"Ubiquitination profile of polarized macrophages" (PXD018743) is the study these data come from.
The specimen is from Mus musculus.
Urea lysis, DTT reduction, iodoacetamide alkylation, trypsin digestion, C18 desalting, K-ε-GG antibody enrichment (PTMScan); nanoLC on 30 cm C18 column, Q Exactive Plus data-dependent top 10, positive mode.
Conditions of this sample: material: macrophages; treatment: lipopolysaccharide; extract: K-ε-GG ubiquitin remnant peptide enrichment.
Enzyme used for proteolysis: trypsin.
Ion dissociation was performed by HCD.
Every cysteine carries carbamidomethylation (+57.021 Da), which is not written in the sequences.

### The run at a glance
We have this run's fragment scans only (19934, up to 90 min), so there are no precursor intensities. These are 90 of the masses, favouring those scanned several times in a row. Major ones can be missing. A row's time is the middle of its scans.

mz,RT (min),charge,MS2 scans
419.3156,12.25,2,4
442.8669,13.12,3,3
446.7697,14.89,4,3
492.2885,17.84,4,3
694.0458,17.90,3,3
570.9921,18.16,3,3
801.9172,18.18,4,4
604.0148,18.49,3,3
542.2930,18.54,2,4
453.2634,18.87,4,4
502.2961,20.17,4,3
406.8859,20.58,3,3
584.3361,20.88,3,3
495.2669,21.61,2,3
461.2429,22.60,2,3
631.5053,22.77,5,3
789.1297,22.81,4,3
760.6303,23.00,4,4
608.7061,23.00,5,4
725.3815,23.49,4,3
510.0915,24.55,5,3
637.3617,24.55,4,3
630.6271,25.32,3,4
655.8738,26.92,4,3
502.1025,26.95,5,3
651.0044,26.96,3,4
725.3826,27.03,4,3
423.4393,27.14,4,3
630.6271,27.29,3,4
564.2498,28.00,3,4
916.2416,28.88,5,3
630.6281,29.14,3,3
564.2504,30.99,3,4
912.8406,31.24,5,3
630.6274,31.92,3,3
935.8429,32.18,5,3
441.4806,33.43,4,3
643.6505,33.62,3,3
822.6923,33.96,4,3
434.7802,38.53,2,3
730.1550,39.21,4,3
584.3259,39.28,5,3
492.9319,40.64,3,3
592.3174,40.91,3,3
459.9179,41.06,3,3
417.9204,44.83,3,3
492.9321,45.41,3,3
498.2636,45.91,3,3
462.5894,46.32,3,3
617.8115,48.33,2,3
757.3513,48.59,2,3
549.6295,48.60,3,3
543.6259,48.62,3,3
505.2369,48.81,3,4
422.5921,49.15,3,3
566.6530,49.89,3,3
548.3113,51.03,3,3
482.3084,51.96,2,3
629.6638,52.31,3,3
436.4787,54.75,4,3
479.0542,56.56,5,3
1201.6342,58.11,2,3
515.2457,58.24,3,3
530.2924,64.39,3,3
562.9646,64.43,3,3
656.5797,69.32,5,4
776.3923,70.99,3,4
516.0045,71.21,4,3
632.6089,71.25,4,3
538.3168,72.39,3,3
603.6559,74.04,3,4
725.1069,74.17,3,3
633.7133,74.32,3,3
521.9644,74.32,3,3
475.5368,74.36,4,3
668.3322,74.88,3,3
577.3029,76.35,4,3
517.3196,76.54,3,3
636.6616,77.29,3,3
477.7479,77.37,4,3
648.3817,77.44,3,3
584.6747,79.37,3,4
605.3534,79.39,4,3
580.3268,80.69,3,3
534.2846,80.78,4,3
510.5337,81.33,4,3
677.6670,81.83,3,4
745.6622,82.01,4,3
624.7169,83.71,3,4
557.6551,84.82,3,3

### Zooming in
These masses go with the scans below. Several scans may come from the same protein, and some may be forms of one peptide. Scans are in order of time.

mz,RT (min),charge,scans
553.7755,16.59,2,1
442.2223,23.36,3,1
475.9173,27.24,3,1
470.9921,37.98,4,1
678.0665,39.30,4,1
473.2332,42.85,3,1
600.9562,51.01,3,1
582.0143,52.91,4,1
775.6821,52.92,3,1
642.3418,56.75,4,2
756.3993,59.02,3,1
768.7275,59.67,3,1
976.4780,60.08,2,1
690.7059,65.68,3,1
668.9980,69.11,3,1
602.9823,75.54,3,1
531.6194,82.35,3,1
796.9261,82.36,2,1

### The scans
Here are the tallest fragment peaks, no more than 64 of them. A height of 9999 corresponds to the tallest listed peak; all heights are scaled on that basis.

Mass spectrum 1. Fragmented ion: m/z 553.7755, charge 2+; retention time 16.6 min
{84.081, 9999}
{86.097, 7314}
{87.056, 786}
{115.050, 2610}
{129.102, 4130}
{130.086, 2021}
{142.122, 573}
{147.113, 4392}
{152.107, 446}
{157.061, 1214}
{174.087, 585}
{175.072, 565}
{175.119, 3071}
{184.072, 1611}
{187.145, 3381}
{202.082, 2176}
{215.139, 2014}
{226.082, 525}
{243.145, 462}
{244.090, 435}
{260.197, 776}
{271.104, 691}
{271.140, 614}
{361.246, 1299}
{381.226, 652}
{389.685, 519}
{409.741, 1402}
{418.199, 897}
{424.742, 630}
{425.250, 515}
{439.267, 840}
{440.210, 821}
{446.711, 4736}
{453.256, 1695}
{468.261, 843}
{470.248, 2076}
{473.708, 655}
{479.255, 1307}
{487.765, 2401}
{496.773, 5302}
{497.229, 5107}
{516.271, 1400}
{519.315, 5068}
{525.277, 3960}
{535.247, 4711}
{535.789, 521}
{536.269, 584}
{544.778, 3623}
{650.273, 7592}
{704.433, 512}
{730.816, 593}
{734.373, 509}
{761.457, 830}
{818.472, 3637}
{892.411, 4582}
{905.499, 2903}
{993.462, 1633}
Fragment assignments: 175.119 (y1 +R), 535.247 (y5), 650.273 (y6 +D), 892.411 (y7 +K(gg)), 446.711 (y7++), 993.462 (y8 +T), 497.229 (y8++), 215.139 (b2 +LT), 439.267 (b3-H2O), 187.145 (a2), 86.097 (immonium L/I)
Best match: LTK(gg)DSSADR (85%)
Protein: Phospholipid-transporting ATPase ABCA1 (Abca1, P41233)

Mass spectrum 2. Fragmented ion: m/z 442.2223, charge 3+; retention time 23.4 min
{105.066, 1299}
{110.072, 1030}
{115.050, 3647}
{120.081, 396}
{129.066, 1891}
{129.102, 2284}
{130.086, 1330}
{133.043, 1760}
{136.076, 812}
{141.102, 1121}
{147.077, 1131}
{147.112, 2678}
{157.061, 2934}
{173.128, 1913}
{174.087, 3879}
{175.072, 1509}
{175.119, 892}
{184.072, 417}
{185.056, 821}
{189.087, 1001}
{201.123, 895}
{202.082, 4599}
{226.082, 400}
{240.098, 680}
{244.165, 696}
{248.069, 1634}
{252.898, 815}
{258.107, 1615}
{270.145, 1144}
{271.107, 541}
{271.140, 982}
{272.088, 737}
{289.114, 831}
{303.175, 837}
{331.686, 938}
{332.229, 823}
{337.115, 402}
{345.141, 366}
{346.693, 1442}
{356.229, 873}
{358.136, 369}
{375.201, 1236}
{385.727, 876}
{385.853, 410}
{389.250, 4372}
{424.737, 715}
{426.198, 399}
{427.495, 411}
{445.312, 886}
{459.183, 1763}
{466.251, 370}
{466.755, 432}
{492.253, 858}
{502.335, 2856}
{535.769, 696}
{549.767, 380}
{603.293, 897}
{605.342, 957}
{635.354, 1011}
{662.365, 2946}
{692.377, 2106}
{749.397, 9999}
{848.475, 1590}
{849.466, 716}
Fragment assignments: 147.112 (y1 +K), 389.250 (y2 +K(gg)), 502.335 (y3 +L), 662.365 (y4 +C), 331.686 (y4++), 749.397 (y5 +S), 375.201 (y5++), 424.737 (y6++ +V), 202.082 (b2 +NS), 289.114 (b3 +S), 129.102 (y1-H2O), 130.086 (y1-NH3), 466.251 (y7-H2O++), 184.072 (b2-H2O), 185.056 (b2-NH3), 271.107 (b3-H2O), 272.088 (b3-NH3), 358.136 (b4-H2O), 459.183 (b5-H2O), 174.087 (a2), 147.077 (int. SS-CO), 157.061 (int. SS-H2O), 173.128 (int. TV-CO), 175.072 (int. SS), 189.087 (int. ST), 201.123 (int. TV), 248.069 (int. SC), 356.229 (int. LK(gg)), 603.293 (int. SCLK(gg)), 133.043 (immonium C(cam)), 466.755 (y7-H2O++ isotope)
Best match: NSSSTVSCLK(gg)K (99%)
Protein: Phospholipid-transporting ATPase ABCA1 (Abca1, P41233)

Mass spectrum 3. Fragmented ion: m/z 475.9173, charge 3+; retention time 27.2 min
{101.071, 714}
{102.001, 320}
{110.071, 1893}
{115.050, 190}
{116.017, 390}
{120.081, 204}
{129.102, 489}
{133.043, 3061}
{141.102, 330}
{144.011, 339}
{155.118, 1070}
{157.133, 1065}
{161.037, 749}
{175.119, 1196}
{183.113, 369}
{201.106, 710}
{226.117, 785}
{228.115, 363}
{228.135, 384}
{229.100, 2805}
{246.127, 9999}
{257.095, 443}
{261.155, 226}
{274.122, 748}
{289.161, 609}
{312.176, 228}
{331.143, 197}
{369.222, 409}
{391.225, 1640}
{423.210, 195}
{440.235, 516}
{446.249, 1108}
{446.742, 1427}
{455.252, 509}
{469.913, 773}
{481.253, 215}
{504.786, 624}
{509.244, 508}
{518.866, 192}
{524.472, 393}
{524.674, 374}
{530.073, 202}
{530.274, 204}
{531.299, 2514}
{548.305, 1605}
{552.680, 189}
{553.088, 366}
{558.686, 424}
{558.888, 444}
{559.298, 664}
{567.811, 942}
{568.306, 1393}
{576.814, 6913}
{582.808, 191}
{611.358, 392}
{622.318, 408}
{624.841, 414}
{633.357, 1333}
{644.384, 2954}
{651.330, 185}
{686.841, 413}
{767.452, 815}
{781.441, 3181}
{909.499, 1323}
Fragment assignments: 175.119 (y1 +R), 289.161 (y2 +N), 531.299 (y3 +K(gg)), 644.384 (y4 +L), 781.441 (y5 +H), 391.225 (y5++), 909.499 (y6 +Q), 455.252 (y6++), 504.786 (y7++ +V), 548.305 (y8++ +S), 576.814 (y9++ +G), 633.357 (y10++ +L), 274.122 (b2 +CL), 331.143 (b3 +G), 446.742 (y6-NH3++), 567.811 (y9-H2O++), 568.306 (y9-NH3++), 624.841 (y10-NH3++), 133.043 (a1), 246.127 (a2), 469.913 (p-H2O+++), 228.135 (int. VQ), 101.071 (immonium Q), 110.071 (immonium H)
Best match: CLGSVQHLK(gg)NR (99%)
Protein: Phospholipid-transporting ATPase ABCA1 (Abca1, P41233)

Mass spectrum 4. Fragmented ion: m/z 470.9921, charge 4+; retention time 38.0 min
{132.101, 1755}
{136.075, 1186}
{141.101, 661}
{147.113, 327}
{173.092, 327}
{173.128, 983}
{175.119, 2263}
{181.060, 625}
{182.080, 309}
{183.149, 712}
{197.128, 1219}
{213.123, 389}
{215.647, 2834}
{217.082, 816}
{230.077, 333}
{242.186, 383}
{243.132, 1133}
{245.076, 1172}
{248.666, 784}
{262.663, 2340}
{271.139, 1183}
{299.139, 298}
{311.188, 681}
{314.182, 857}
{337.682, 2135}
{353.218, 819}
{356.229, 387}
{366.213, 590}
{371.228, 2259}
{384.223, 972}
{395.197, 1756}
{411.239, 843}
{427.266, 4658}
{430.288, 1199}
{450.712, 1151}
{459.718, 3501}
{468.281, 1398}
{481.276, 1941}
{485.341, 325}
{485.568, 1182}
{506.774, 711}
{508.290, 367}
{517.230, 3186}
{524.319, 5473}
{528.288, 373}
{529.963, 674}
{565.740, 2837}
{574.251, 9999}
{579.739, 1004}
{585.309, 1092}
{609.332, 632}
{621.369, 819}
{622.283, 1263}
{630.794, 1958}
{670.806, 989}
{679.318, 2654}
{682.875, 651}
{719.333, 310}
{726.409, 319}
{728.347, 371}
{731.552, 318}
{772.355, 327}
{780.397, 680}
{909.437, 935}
Fragment assignments: 175.119 (y1 +R), 430.288 (y3 +VR), 215.647 (y3++), 337.682 (y5++ +ED), 395.197 (y6++ +D), 459.718 (y7++ +E), 517.230 (y8++ +D), 574.251 (y9++ +N), 630.794 (y10++ +L), 679.318 (y11++ +P), 485.568 (y12+++ +P), 314.182 (b2 +AK(gg)), 427.266 (b3 +L), 524.319 (b4 +P), 262.663 (b4++), 621.369 (b5 +P), 311.188 (b5++), 528.288 (y4-NH3), 772.355 (y6-NH3), 450.712 (y7-H2O++), 565.740 (y9-NH3++), 622.283 (y10-NH3++), 670.806 (y11-NH3++), 719.333 (y12-NH3++), 217.082 (int. DE-CO), 230.077 (int. ND), 245.076 (int. DE), 356.229 (int. K(gg)L)
Best match: AK(gg)LPPLNDEDEDVRR (99%)
Protein: Phospholipid-transporting ATPase ABCA1 (Abca1, P41233)

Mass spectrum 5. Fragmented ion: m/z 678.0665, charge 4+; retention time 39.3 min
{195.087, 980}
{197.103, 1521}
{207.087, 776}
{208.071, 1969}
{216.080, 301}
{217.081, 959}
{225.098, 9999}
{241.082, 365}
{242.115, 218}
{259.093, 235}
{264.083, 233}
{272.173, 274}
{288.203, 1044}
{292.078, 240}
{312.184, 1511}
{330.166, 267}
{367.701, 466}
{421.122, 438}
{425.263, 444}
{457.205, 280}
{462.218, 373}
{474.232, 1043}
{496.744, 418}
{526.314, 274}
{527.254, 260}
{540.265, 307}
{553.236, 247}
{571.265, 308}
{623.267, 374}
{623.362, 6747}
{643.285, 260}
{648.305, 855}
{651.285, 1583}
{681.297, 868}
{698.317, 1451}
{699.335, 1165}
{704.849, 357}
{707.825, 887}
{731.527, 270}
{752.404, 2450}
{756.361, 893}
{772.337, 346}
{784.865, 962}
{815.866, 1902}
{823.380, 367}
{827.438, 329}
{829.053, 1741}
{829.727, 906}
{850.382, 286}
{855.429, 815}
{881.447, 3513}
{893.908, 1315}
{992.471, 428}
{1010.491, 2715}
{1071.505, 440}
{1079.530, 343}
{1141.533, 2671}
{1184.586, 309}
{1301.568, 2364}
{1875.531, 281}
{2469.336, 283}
Fragment assignments: 288.203 (y2 +LR), 425.263 (y3 +H), 526.314 (y4 +T), 623.362 (y5 +P), 312.184 (y5++), 752.404 (y6 +E), 881.447 (y7 +E), 1010.491 (y8 +E), 1141.533 (y9 +M), 571.265 (y9++), 1301.568 (y10 +C), 651.285 (y10++), 707.825 (y11++ +I), 815.866 (y13++ +SE), 893.908 (y15++ +GV), 829.053 (y21+++), 225.098 (b2 +SH), 553.236 (b6), 681.297 (b7 +Q), 462.218 (b8++ +K(gg)), 1079.530 (b10 +GV), 540.265 (b10++), 648.305 (b12++ +SE), 704.849 (b13++ +I), 784.865 (b14++ +C), 850.382 (b15++ +M), 367.701 (y6-H2O++), 992.471 (y8-H2O), 496.744 (y8-H2O++), 207.087 (b2-H2O), 197.103 (a2), 217.081 (int. SE), 241.082 (int. EE-H2O), 242.115 (int. PGS), 259.093 (int. EE), 264.083 (int. CM-CO), 292.078 (int. CM), 330.166 (int. SEI), 421.122 (int. CME), 457.205 (int. PGSSQ)
Best match: SHPGSSQK(gg)GVSEICMEEEPTHLR (99%)
Protein: Phospholipid-transporting ATPase ABCA1 (Abca1, P41233)

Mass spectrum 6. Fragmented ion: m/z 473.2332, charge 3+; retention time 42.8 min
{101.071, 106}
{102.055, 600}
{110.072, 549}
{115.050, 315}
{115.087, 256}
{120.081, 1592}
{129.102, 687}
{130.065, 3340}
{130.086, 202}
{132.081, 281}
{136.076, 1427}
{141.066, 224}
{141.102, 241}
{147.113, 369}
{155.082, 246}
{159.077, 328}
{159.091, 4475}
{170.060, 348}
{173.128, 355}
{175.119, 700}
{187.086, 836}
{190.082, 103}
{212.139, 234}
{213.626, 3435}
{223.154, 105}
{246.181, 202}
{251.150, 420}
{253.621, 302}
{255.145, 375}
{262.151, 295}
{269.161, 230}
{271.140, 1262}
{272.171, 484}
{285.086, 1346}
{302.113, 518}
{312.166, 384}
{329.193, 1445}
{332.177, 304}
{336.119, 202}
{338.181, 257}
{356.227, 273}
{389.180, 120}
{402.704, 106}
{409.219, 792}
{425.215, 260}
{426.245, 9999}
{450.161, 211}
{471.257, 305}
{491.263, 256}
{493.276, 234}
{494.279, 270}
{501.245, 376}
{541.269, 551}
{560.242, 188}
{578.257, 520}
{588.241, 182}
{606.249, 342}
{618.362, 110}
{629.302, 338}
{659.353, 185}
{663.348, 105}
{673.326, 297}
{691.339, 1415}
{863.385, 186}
Fragment assignments: 175.119 (y1 +R), 272.171 (y2 +P), 329.193 (y3 +G), 426.245 (y4 +P), 213.626 (y4++), 541.269 (y5 +D), 271.140 (y5++), 356.227 (b2 +IK(gg)), 471.257 (b3 +D), 691.339 (b5 +GY), 255.145 (y2-NH3), 312.166 (y3-NH3), 409.219 (y4-NH3), 673.326 (b5-H2O), 663.348 (a5), 155.082 (int. PG), 302.113 (int. WD), 336.119 (int. DGY), 578.257 (int. K(gg)DGY), 136.076 (immonium Y), 159.091 (immonium W)
Best match: IK(gg)DGYWDPGPR (99%)
Protein: Phospholipid-transporting ATPase ABCA1 (Abca1, P41233)

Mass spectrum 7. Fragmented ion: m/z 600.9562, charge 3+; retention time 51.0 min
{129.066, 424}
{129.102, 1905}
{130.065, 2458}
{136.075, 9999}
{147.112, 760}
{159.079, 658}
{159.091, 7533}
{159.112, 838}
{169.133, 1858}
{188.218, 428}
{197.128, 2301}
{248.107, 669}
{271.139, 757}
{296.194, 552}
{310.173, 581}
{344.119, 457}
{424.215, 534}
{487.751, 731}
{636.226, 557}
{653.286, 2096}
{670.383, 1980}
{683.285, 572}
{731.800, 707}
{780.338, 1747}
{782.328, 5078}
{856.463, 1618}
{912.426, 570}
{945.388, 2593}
Fragment assignments: 147.112 (y1 +K), 310.173 (y2 +Y), 424.215 (y3 +N), 653.286 (y5 +DN), 782.328 (y6 +E), 945.388 (y7 +Y), 670.383 (b5), 856.463 (b6 +W), 129.102 (y1-H2O), 344.119 (int. DNN), 136.075 (immonium Y), 159.091 (immonium W)
Best match: IK(gg)SLNWYEDNNYK (99%)
Protein: Phospholipid-transporting ATPase ABCA1 (Abca1, P41233)

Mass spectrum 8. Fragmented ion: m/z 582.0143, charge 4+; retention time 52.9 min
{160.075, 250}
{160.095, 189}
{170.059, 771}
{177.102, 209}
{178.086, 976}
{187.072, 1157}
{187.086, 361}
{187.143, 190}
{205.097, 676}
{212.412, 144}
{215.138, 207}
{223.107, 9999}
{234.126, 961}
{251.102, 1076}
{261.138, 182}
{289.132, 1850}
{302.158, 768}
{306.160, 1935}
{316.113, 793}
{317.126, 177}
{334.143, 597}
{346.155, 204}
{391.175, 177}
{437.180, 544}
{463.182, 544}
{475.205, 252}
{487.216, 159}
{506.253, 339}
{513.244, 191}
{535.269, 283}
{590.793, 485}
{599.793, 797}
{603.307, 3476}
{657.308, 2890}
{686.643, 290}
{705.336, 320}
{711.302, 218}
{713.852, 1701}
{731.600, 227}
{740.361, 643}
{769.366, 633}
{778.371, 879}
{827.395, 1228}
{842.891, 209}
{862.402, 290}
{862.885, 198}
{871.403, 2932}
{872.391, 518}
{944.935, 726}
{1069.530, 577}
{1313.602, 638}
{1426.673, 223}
Fragment assignments: 506.253 (y5), 603.307 (y6 +P), 302.158 (y6++), 740.361 (y7 +H), 827.395 (y8 +S), 1069.530 (y9 +K(gg)), 535.269 (y9++), 599.793 (y10++ +E), 1313.602 (y11 +D), 657.308 (y11++), 1426.673 (y12 +I), 713.852 (y12++), 778.371 (y13++ +E), 842.891 (y14++ +E), 871.403 (y15++ +G), 944.935 (y16++ +F), 251.102 (b2 +SY), 437.180 (b3 +W), 590.793 (y10-H2O++), 705.336 (y12-NH3++), 769.366 (y13-H2O++), 862.402 (y15-H2O++), 862.885 (y15-NH3++), 223.107 (a2), 177.102 (int. FG-CO), 187.072 (int. GE), 205.097 (int. FG), 316.113 (int. GEE), 391.175 (int. WFG), 463.182 (int. FGEE), 487.216 (int. DEK(gg))
Best match: SYWFGEEIDEK(gg)SHPGSSQK (99%)
Protein: Phospholipid-transporting ATPase ABCA1 (Abca1, P41233)

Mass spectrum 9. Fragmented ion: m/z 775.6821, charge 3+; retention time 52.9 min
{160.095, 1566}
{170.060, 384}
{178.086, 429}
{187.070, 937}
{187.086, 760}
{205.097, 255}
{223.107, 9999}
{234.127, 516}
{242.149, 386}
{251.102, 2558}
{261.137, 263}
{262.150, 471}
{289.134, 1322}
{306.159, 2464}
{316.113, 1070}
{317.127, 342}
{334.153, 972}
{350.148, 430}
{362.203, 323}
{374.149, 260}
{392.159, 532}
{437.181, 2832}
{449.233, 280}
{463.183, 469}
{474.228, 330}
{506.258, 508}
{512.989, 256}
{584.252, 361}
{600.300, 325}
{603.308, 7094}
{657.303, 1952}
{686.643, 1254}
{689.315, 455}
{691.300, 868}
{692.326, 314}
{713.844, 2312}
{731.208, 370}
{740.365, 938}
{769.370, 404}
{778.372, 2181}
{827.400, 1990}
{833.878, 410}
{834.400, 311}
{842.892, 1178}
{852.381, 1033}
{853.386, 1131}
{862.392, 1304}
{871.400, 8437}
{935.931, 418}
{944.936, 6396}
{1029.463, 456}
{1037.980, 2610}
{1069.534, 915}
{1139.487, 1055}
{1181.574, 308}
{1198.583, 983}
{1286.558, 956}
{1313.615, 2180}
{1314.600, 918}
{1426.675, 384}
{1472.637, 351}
The same neutral mass as scan 8, at another charge and at about the same time. Shared peaks include scan 8's y11, y11++, y12, y12++, y13++, y14++, y15++ and y16++.
Fragment assignments: 362.203 (y3 +SQK), 449.233 (y4 +S), 506.258 (y5 +G), 603.308 (y6 +P), 740.365 (y7 +H), 827.400 (y8 +S), 1069.534 (y9 +K(gg)), 1198.583 (y10 +E), 1313.615 (y11 +D), 657.303 (y11++), 1426.675 (y12 +I), 713.844 (y12++), 778.372 (y13++ +E), 842.892 (y14++ +E), 871.400 (y15++ +G), 944.936 (y16++ +F), 1037.980 (y17++ +W), 251.102 (b2 +SY), 437.181 (b3 +W), 584.252 (b4 +F), 1181.574 (y10-NH3), 769.370 (y13-H2O++), 833.878 (y14-H2O++), 862.392 (y15-H2O++), 935.931 (y16-H2O++), 1029.463 (y17-NH3++), 223.107 (a2), 187.070 (int. GE), 205.097 (int. FG), 306.159 (int. WF-CO), 316.113 (int. GEE), 334.153 (int. WF), 350.148 (int. YW), 463.183 (int. FGEE), 600.300 (int. IDEK(gg))
Best match: SYWFGEEIDEK(gg)SHPGSSQK (99%)
Protein: Phospholipid-transporting ATPase ABCA1 (Abca1, P41233)

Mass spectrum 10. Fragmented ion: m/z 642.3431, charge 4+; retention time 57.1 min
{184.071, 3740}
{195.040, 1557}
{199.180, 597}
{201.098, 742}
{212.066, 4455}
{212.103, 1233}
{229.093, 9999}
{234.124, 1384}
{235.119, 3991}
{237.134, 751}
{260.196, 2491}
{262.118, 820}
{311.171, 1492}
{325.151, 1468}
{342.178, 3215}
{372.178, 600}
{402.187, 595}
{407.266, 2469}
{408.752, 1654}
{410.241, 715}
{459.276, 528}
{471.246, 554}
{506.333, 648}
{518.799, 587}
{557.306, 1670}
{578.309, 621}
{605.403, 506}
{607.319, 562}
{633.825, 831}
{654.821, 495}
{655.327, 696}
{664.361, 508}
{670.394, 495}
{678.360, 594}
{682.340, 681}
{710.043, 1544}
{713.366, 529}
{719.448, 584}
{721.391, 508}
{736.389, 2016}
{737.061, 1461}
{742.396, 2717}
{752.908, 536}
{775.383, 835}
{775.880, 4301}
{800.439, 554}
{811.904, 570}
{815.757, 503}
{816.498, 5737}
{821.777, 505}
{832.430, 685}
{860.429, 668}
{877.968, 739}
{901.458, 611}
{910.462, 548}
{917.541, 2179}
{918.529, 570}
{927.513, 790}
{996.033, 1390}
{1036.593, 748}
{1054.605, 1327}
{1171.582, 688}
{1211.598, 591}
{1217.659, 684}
Fragment assignments: none
Best match: no confident match

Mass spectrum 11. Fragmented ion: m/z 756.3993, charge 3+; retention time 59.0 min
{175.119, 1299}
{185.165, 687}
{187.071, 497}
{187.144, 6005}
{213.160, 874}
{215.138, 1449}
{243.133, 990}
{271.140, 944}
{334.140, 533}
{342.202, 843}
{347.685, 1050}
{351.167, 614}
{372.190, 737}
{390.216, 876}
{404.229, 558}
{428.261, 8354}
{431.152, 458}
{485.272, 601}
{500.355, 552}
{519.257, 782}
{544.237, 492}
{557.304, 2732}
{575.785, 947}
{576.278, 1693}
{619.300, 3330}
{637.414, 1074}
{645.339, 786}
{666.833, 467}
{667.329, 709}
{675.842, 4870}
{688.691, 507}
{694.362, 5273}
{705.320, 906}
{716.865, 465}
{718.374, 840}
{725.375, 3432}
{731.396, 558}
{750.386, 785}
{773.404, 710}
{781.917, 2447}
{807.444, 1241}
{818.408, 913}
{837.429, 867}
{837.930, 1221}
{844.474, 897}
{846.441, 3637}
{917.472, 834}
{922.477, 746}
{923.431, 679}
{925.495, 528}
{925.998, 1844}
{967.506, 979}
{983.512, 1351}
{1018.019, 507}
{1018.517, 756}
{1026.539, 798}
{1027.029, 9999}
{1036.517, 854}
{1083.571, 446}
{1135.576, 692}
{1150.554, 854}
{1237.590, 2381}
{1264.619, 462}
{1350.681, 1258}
Fragment assignments: none
Best match: no reliable match

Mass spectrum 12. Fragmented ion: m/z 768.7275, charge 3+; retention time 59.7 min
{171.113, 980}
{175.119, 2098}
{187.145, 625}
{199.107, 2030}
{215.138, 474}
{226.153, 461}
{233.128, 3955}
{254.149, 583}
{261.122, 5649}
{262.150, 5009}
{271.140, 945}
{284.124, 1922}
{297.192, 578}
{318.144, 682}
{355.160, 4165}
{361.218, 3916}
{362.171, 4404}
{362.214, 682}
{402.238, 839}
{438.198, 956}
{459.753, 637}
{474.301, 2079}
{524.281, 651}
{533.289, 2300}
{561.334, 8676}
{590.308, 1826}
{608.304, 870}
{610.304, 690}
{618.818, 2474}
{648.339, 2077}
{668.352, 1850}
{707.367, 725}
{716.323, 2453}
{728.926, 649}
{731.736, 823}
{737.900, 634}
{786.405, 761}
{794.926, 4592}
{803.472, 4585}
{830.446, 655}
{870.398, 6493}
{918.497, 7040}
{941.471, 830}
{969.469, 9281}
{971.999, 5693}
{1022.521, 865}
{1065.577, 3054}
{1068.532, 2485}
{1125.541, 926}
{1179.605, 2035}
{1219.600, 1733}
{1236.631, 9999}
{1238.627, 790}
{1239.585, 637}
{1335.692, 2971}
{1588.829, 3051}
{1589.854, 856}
Fragment assignments: 175.119 (y1 +R), 262.150 (y2 +S), 361.218 (y3 +V), 474.301 (y4 +I), 561.334 (y5 +S), 803.472 (y6 +K(gg)), 402.238 (y6++), 918.497 (y7 +N(deam)), 459.753 (y7++), 1065.577 (y8 +F), 533.289 (y8++), 1179.605 (y9 +N), 590.308 (y9++), 1236.631 (y10 +G), 618.818 (y10++), 1335.692 (y11 +V), 668.352 (y11++), 1588.829 (y14 +PGV), 794.926 (y14++), 830.446 (y15++ +A), 971.999 (y18++ +PGE), 648.339 (y18+++), 1022.521 (y19++ +T), 261.122 (b2 +YP), 362.171 (b3 +T), 716.323 (b7), 870.398 (b9 +PG), 969.469 (b10 +V), 1068.532 (b11 +V), 1239.585 (b13 +GN), 524.281 (y8-H2O++), 1219.600 (y10-NH3), 610.304 (y10-NH3++), 786.405 (y14-NH3++), 233.128 (a2), 941.471 (a10), 171.113 (int. PT-CO), 199.107 (int. PT), 254.149 (int. PGV), 271.140 (int. VGN), 284.124 (int. PGE), 355.160 (int. PGEA)
Best match: YPTPGEAPGVVGNFN(deam)K(gg)SIVSR (90%)
Protein: Phospholipid-transporting ATPase ABCA1 (Abca1, P41233)

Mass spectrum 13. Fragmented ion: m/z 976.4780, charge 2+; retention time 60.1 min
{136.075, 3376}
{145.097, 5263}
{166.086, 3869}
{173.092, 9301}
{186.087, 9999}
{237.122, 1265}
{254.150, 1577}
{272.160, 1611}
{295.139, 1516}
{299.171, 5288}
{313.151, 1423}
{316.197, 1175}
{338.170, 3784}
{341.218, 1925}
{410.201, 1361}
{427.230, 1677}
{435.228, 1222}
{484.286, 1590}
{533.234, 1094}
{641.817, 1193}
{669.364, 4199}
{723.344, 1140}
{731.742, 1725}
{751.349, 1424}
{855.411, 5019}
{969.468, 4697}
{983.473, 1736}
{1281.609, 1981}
Fragment assignments: 166.086 (y1 +F), 237.122 (y2 +A), 338.170 (y3 +T), 983.473 (y9), 186.087 (b2 +AN), 299.171 (b3 +L), 427.230 (b4 +Q), 669.364 (b5 +K(gg)), 969.468 (b8 +GEN), 1281.609 (b11 +PSQ), 751.349 (b13++ +YG), 410.201 (b4-NH3), 145.097 (int. TA-CO), 173.092 (int. TA), 254.150 (int. GIT-H2O), 272.160 (int. GIT), 295.139 (int. PSQ-H2O), 313.151 (int. PSQ), 484.286 (int. LQK(gg)), 533.234 (int. PSQYG), 136.075 (immonium Y)
Best match: ANLQK(gg)GENPSQYGITAF (99%)
Protein: Phospholipid-transporting ATPase ABCA1 (Abca1, P41233)

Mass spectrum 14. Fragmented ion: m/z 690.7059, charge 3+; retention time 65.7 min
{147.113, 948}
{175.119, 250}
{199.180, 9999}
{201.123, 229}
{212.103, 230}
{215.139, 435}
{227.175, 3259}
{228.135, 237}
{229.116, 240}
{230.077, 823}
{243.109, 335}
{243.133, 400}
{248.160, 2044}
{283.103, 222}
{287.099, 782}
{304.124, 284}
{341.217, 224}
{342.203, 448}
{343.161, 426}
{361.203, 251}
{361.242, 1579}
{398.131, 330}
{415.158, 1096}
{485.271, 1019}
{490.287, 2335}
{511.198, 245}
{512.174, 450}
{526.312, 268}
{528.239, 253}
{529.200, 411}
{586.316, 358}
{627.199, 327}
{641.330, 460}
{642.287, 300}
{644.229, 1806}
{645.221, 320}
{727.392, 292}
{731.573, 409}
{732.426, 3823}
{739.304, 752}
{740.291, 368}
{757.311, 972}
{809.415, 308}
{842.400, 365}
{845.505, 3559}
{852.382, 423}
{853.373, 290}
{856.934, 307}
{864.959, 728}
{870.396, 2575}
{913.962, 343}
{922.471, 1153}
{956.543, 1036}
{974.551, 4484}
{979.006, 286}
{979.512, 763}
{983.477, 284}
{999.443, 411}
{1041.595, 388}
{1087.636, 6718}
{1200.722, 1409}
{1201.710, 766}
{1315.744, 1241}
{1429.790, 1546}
Fragment assignments: 147.113 (y1 +K), 248.160 (y2 +T), 361.242 (y3 +L), 490.287 (y4 +E), 732.426 (y5 +K(gg)), 845.505 (y6 +I), 974.551 (y7 +E), 1087.636 (y8 +L), 1200.722 (y9 +I), 1315.744 (y10 +D), 1429.790 (y11 +N), 864.959 (y15++), 922.471 (y16++ +D), 979.006 (y17++ +L), 227.175 (b2 +IL), 342.203 (b3 +D), 641.330 (b7), 870.396 (b9 +ND), 983.477 (b10 +I), 956.543 (y7-H2O), 913.962 (y16-NH3++), 852.382 (b9-H2O), 853.373 (b9-NH3), 199.180 (a2), 842.400 (a9), 201.123 (int. LD-CO), 215.139 (int. LT), 229.116 (int. LD), 230.077 (int. ND), 243.109 (int. QN), 243.133 (int. LE), 287.099 (int. DGGG), 343.161 (int. NDI), 415.158 (int. GQND), 485.271 (int. EIK(gg)), 586.316 (int. K(gg)ELT)
Best match: ILDGGGQNDILEIK(gg)ELTK (99%)
Protein: Phospholipid-transporting ATPase ABCA1 (Abca1, P41233)

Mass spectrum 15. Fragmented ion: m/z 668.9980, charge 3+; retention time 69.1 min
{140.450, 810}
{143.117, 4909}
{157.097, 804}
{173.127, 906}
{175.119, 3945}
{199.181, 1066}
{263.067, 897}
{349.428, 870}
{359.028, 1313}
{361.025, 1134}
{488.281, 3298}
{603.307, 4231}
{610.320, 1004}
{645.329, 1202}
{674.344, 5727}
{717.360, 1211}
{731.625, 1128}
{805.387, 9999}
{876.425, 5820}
Fragment assignments: 175.119 (y1 +R), 488.281 (y4 +ALE), 603.307 (y5 +D), 674.344 (y6 +A), 805.387 (y7 +M), 876.425 (y8 +A), 645.329 (b6), 143.117 (a2), 263.067 (int. DM(ox))
Best match: GLIDM(ox)VK(gg)NQAMADALER (90%)
Protein: Phospholipid-transporting ATPase ABCA1 (Abca1, P41233)

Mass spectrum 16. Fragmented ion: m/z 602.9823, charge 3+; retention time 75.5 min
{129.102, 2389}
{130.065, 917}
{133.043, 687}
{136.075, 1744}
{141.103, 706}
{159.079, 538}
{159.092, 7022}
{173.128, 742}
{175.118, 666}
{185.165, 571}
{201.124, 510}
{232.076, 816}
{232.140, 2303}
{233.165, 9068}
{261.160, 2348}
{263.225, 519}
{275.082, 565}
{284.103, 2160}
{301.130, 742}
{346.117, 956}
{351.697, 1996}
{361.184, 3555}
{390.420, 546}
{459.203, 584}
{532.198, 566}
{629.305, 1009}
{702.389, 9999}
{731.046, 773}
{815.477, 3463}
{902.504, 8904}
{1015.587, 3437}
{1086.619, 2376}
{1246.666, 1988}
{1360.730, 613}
Fragment assignments: 175.118 (y1 +R), 232.140 (y2 +G), 361.184 (y3 +E), 702.389 (y5 +VK(gg)), 351.697 (y5++), 815.477 (y6 +I), 902.504 (y7 +S), 1015.587 (y8 +L), 1086.619 (y9 +A), 1246.666 (y10 +C), 261.160 (b2 +FL), 233.165 (a2), 173.128 (int. LS-CO), 201.124 (int. LS), 232.076 (int. CA), 275.082 (int. NC), 301.130 (int. WN), 346.117 (int. NCA), 459.203 (int. NCAL), 532.198 (int. WNCA), 133.043 (immonium C(cam)), 159.092 (immonium W)
Best match: FLWNCALSIVK(gg)EGR (99%)
Protein: Phospholipid-transporting ATPase ABCA1 (Abca1, P41233)

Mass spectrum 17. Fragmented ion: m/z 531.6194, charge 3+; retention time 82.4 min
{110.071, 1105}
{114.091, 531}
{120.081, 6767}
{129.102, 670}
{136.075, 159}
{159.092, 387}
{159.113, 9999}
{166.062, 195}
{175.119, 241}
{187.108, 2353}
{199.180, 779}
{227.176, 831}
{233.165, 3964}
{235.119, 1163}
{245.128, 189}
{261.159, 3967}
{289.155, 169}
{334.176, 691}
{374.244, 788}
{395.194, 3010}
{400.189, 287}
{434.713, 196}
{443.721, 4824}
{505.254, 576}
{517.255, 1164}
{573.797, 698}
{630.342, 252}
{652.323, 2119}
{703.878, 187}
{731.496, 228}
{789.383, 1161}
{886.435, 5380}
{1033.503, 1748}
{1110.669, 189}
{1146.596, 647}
Fragment assignments: 175.119 (y1 +R), 505.254 (y4 +CLG), 652.323 (y5 +F), 789.383 (y6 +H), 395.194 (y6++), 886.435 (y7 +P), 443.721 (y7++), 1033.503 (y8 +F), 517.255 (y8++), 1146.596 (y9 +I), 573.797 (y9++), 630.342 (y10++ +L), 703.878 (y11++ +F), 187.108 (b2 +SV), 334.176 (b3 +F), 159.113 (a2), 199.180 (int. LI-CO), 227.176 (int. LI), 233.165 (int. FL-CO), 235.119 (int. PH), 245.128 (int. FP), 261.159 (int. FL), 374.244 (int. FLI), 110.071 (immonium H), 120.081 (immonium F)
Best match: SVFLIFPHFCLGR (99%)
Protein: Phospholipid-transporting ATPase ABCA1 (Abca1, P41233)

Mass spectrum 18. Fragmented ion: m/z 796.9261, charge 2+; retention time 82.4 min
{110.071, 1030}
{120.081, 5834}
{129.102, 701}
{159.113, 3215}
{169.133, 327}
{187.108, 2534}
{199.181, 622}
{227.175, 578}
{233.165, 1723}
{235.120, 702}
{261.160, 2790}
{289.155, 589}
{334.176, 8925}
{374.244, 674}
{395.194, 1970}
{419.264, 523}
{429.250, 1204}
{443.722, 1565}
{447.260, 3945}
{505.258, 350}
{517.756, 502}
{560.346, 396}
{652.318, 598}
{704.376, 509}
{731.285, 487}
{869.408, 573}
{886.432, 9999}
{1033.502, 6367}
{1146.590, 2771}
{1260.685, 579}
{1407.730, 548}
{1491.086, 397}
Same neutral mass as scan 17, at another charge and at about the same time. The peaks in common include that scan's b3, y4, y5, y6++, y7, y7++, y8 and y9.
Fragment assignments: 505.258 (y4), 652.318 (y5 +F), 395.194 (y6++ +H), 886.432 (y7 +P), 443.722 (y7++), 1033.502 (y8 +F), 1146.590 (y9 +I), 187.108 (b2 +SV), 334.176 (b3 +F), 447.260 (b4 +L), 560.346 (b5 +I), 869.408 (y7-NH3), 429.250 (b4-H2O), 159.113 (a2), 419.264 (a4), 199.181 (int. LI-CO), 227.175 (int. LI), 233.165 (int. FL-CO), 235.120 (int. PH), 261.160 (int. FL), 374.244 (int. FLI), 110.071 (immonium H), 120.081 (immonium F)
Best match: SVFLIFPHFCLGR (99%)
Protein: Phospholipid-transporting ATPase ABCA1 (Abca1, P41233)

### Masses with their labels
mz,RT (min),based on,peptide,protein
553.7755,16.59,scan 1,LTK(gg)DSSADR,Abca1
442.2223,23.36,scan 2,NSSSTVSCLK(gg)K,Abca1
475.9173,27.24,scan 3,CLGSVQHLK(gg)NR,Abca1
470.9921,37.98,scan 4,AK(gg)LPPLNDEDEDVRR,Abca1
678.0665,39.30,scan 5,SHPGSSQK(gg)GVSEICMEEEPTHLR,Abca1
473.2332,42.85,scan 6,IK(gg)DGYWDPGPR,Abca1
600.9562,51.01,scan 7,IK(gg)SLNWYEDNNYK,Abca1
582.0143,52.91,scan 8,SYWFGEEIDEK(gg)SHPGSSQK,Abca1
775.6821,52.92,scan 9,SYWFGEEIDEK(gg)SHPGSSQK,Abca1
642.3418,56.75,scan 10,not assigned,-
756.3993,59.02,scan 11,not assigned,-
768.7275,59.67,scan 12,YPTPGEAPGVVGNFN(deam)K(gg)SIVSR,Abca1
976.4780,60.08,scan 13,ANLQK(gg)GENPSQYGITAF,Abca1
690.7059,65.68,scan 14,ILDGGGQNDILEIK(gg)ELTK,Abca1
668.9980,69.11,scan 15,GLIDM(ox)VK(gg)NQAMADALER,Abca1
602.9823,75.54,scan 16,FLWNCALSIVK(gg)EGR,Abca1
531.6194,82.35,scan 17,SVFLIFPHFCLGR,Abca1
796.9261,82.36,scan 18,SVFLIFPHFCLGR,Abca1

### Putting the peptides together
- Scans 1, 2, 3, 4, 5, 6, 7, 8, 9, 12, 13, 14, 15, 16, 17 and 18: 14 peptides of Phospholipid-transporting ATPase ABCA1 (Abca1, P41233). These scans cover residues 84-104, 319-331, 569-579, 863-896, 1144-1154, 1564-1572, 1616-1632, 1805-1834, 1883-1897, 1902-1919, 2082-2095 and 2124-2134 of its 2261 residues.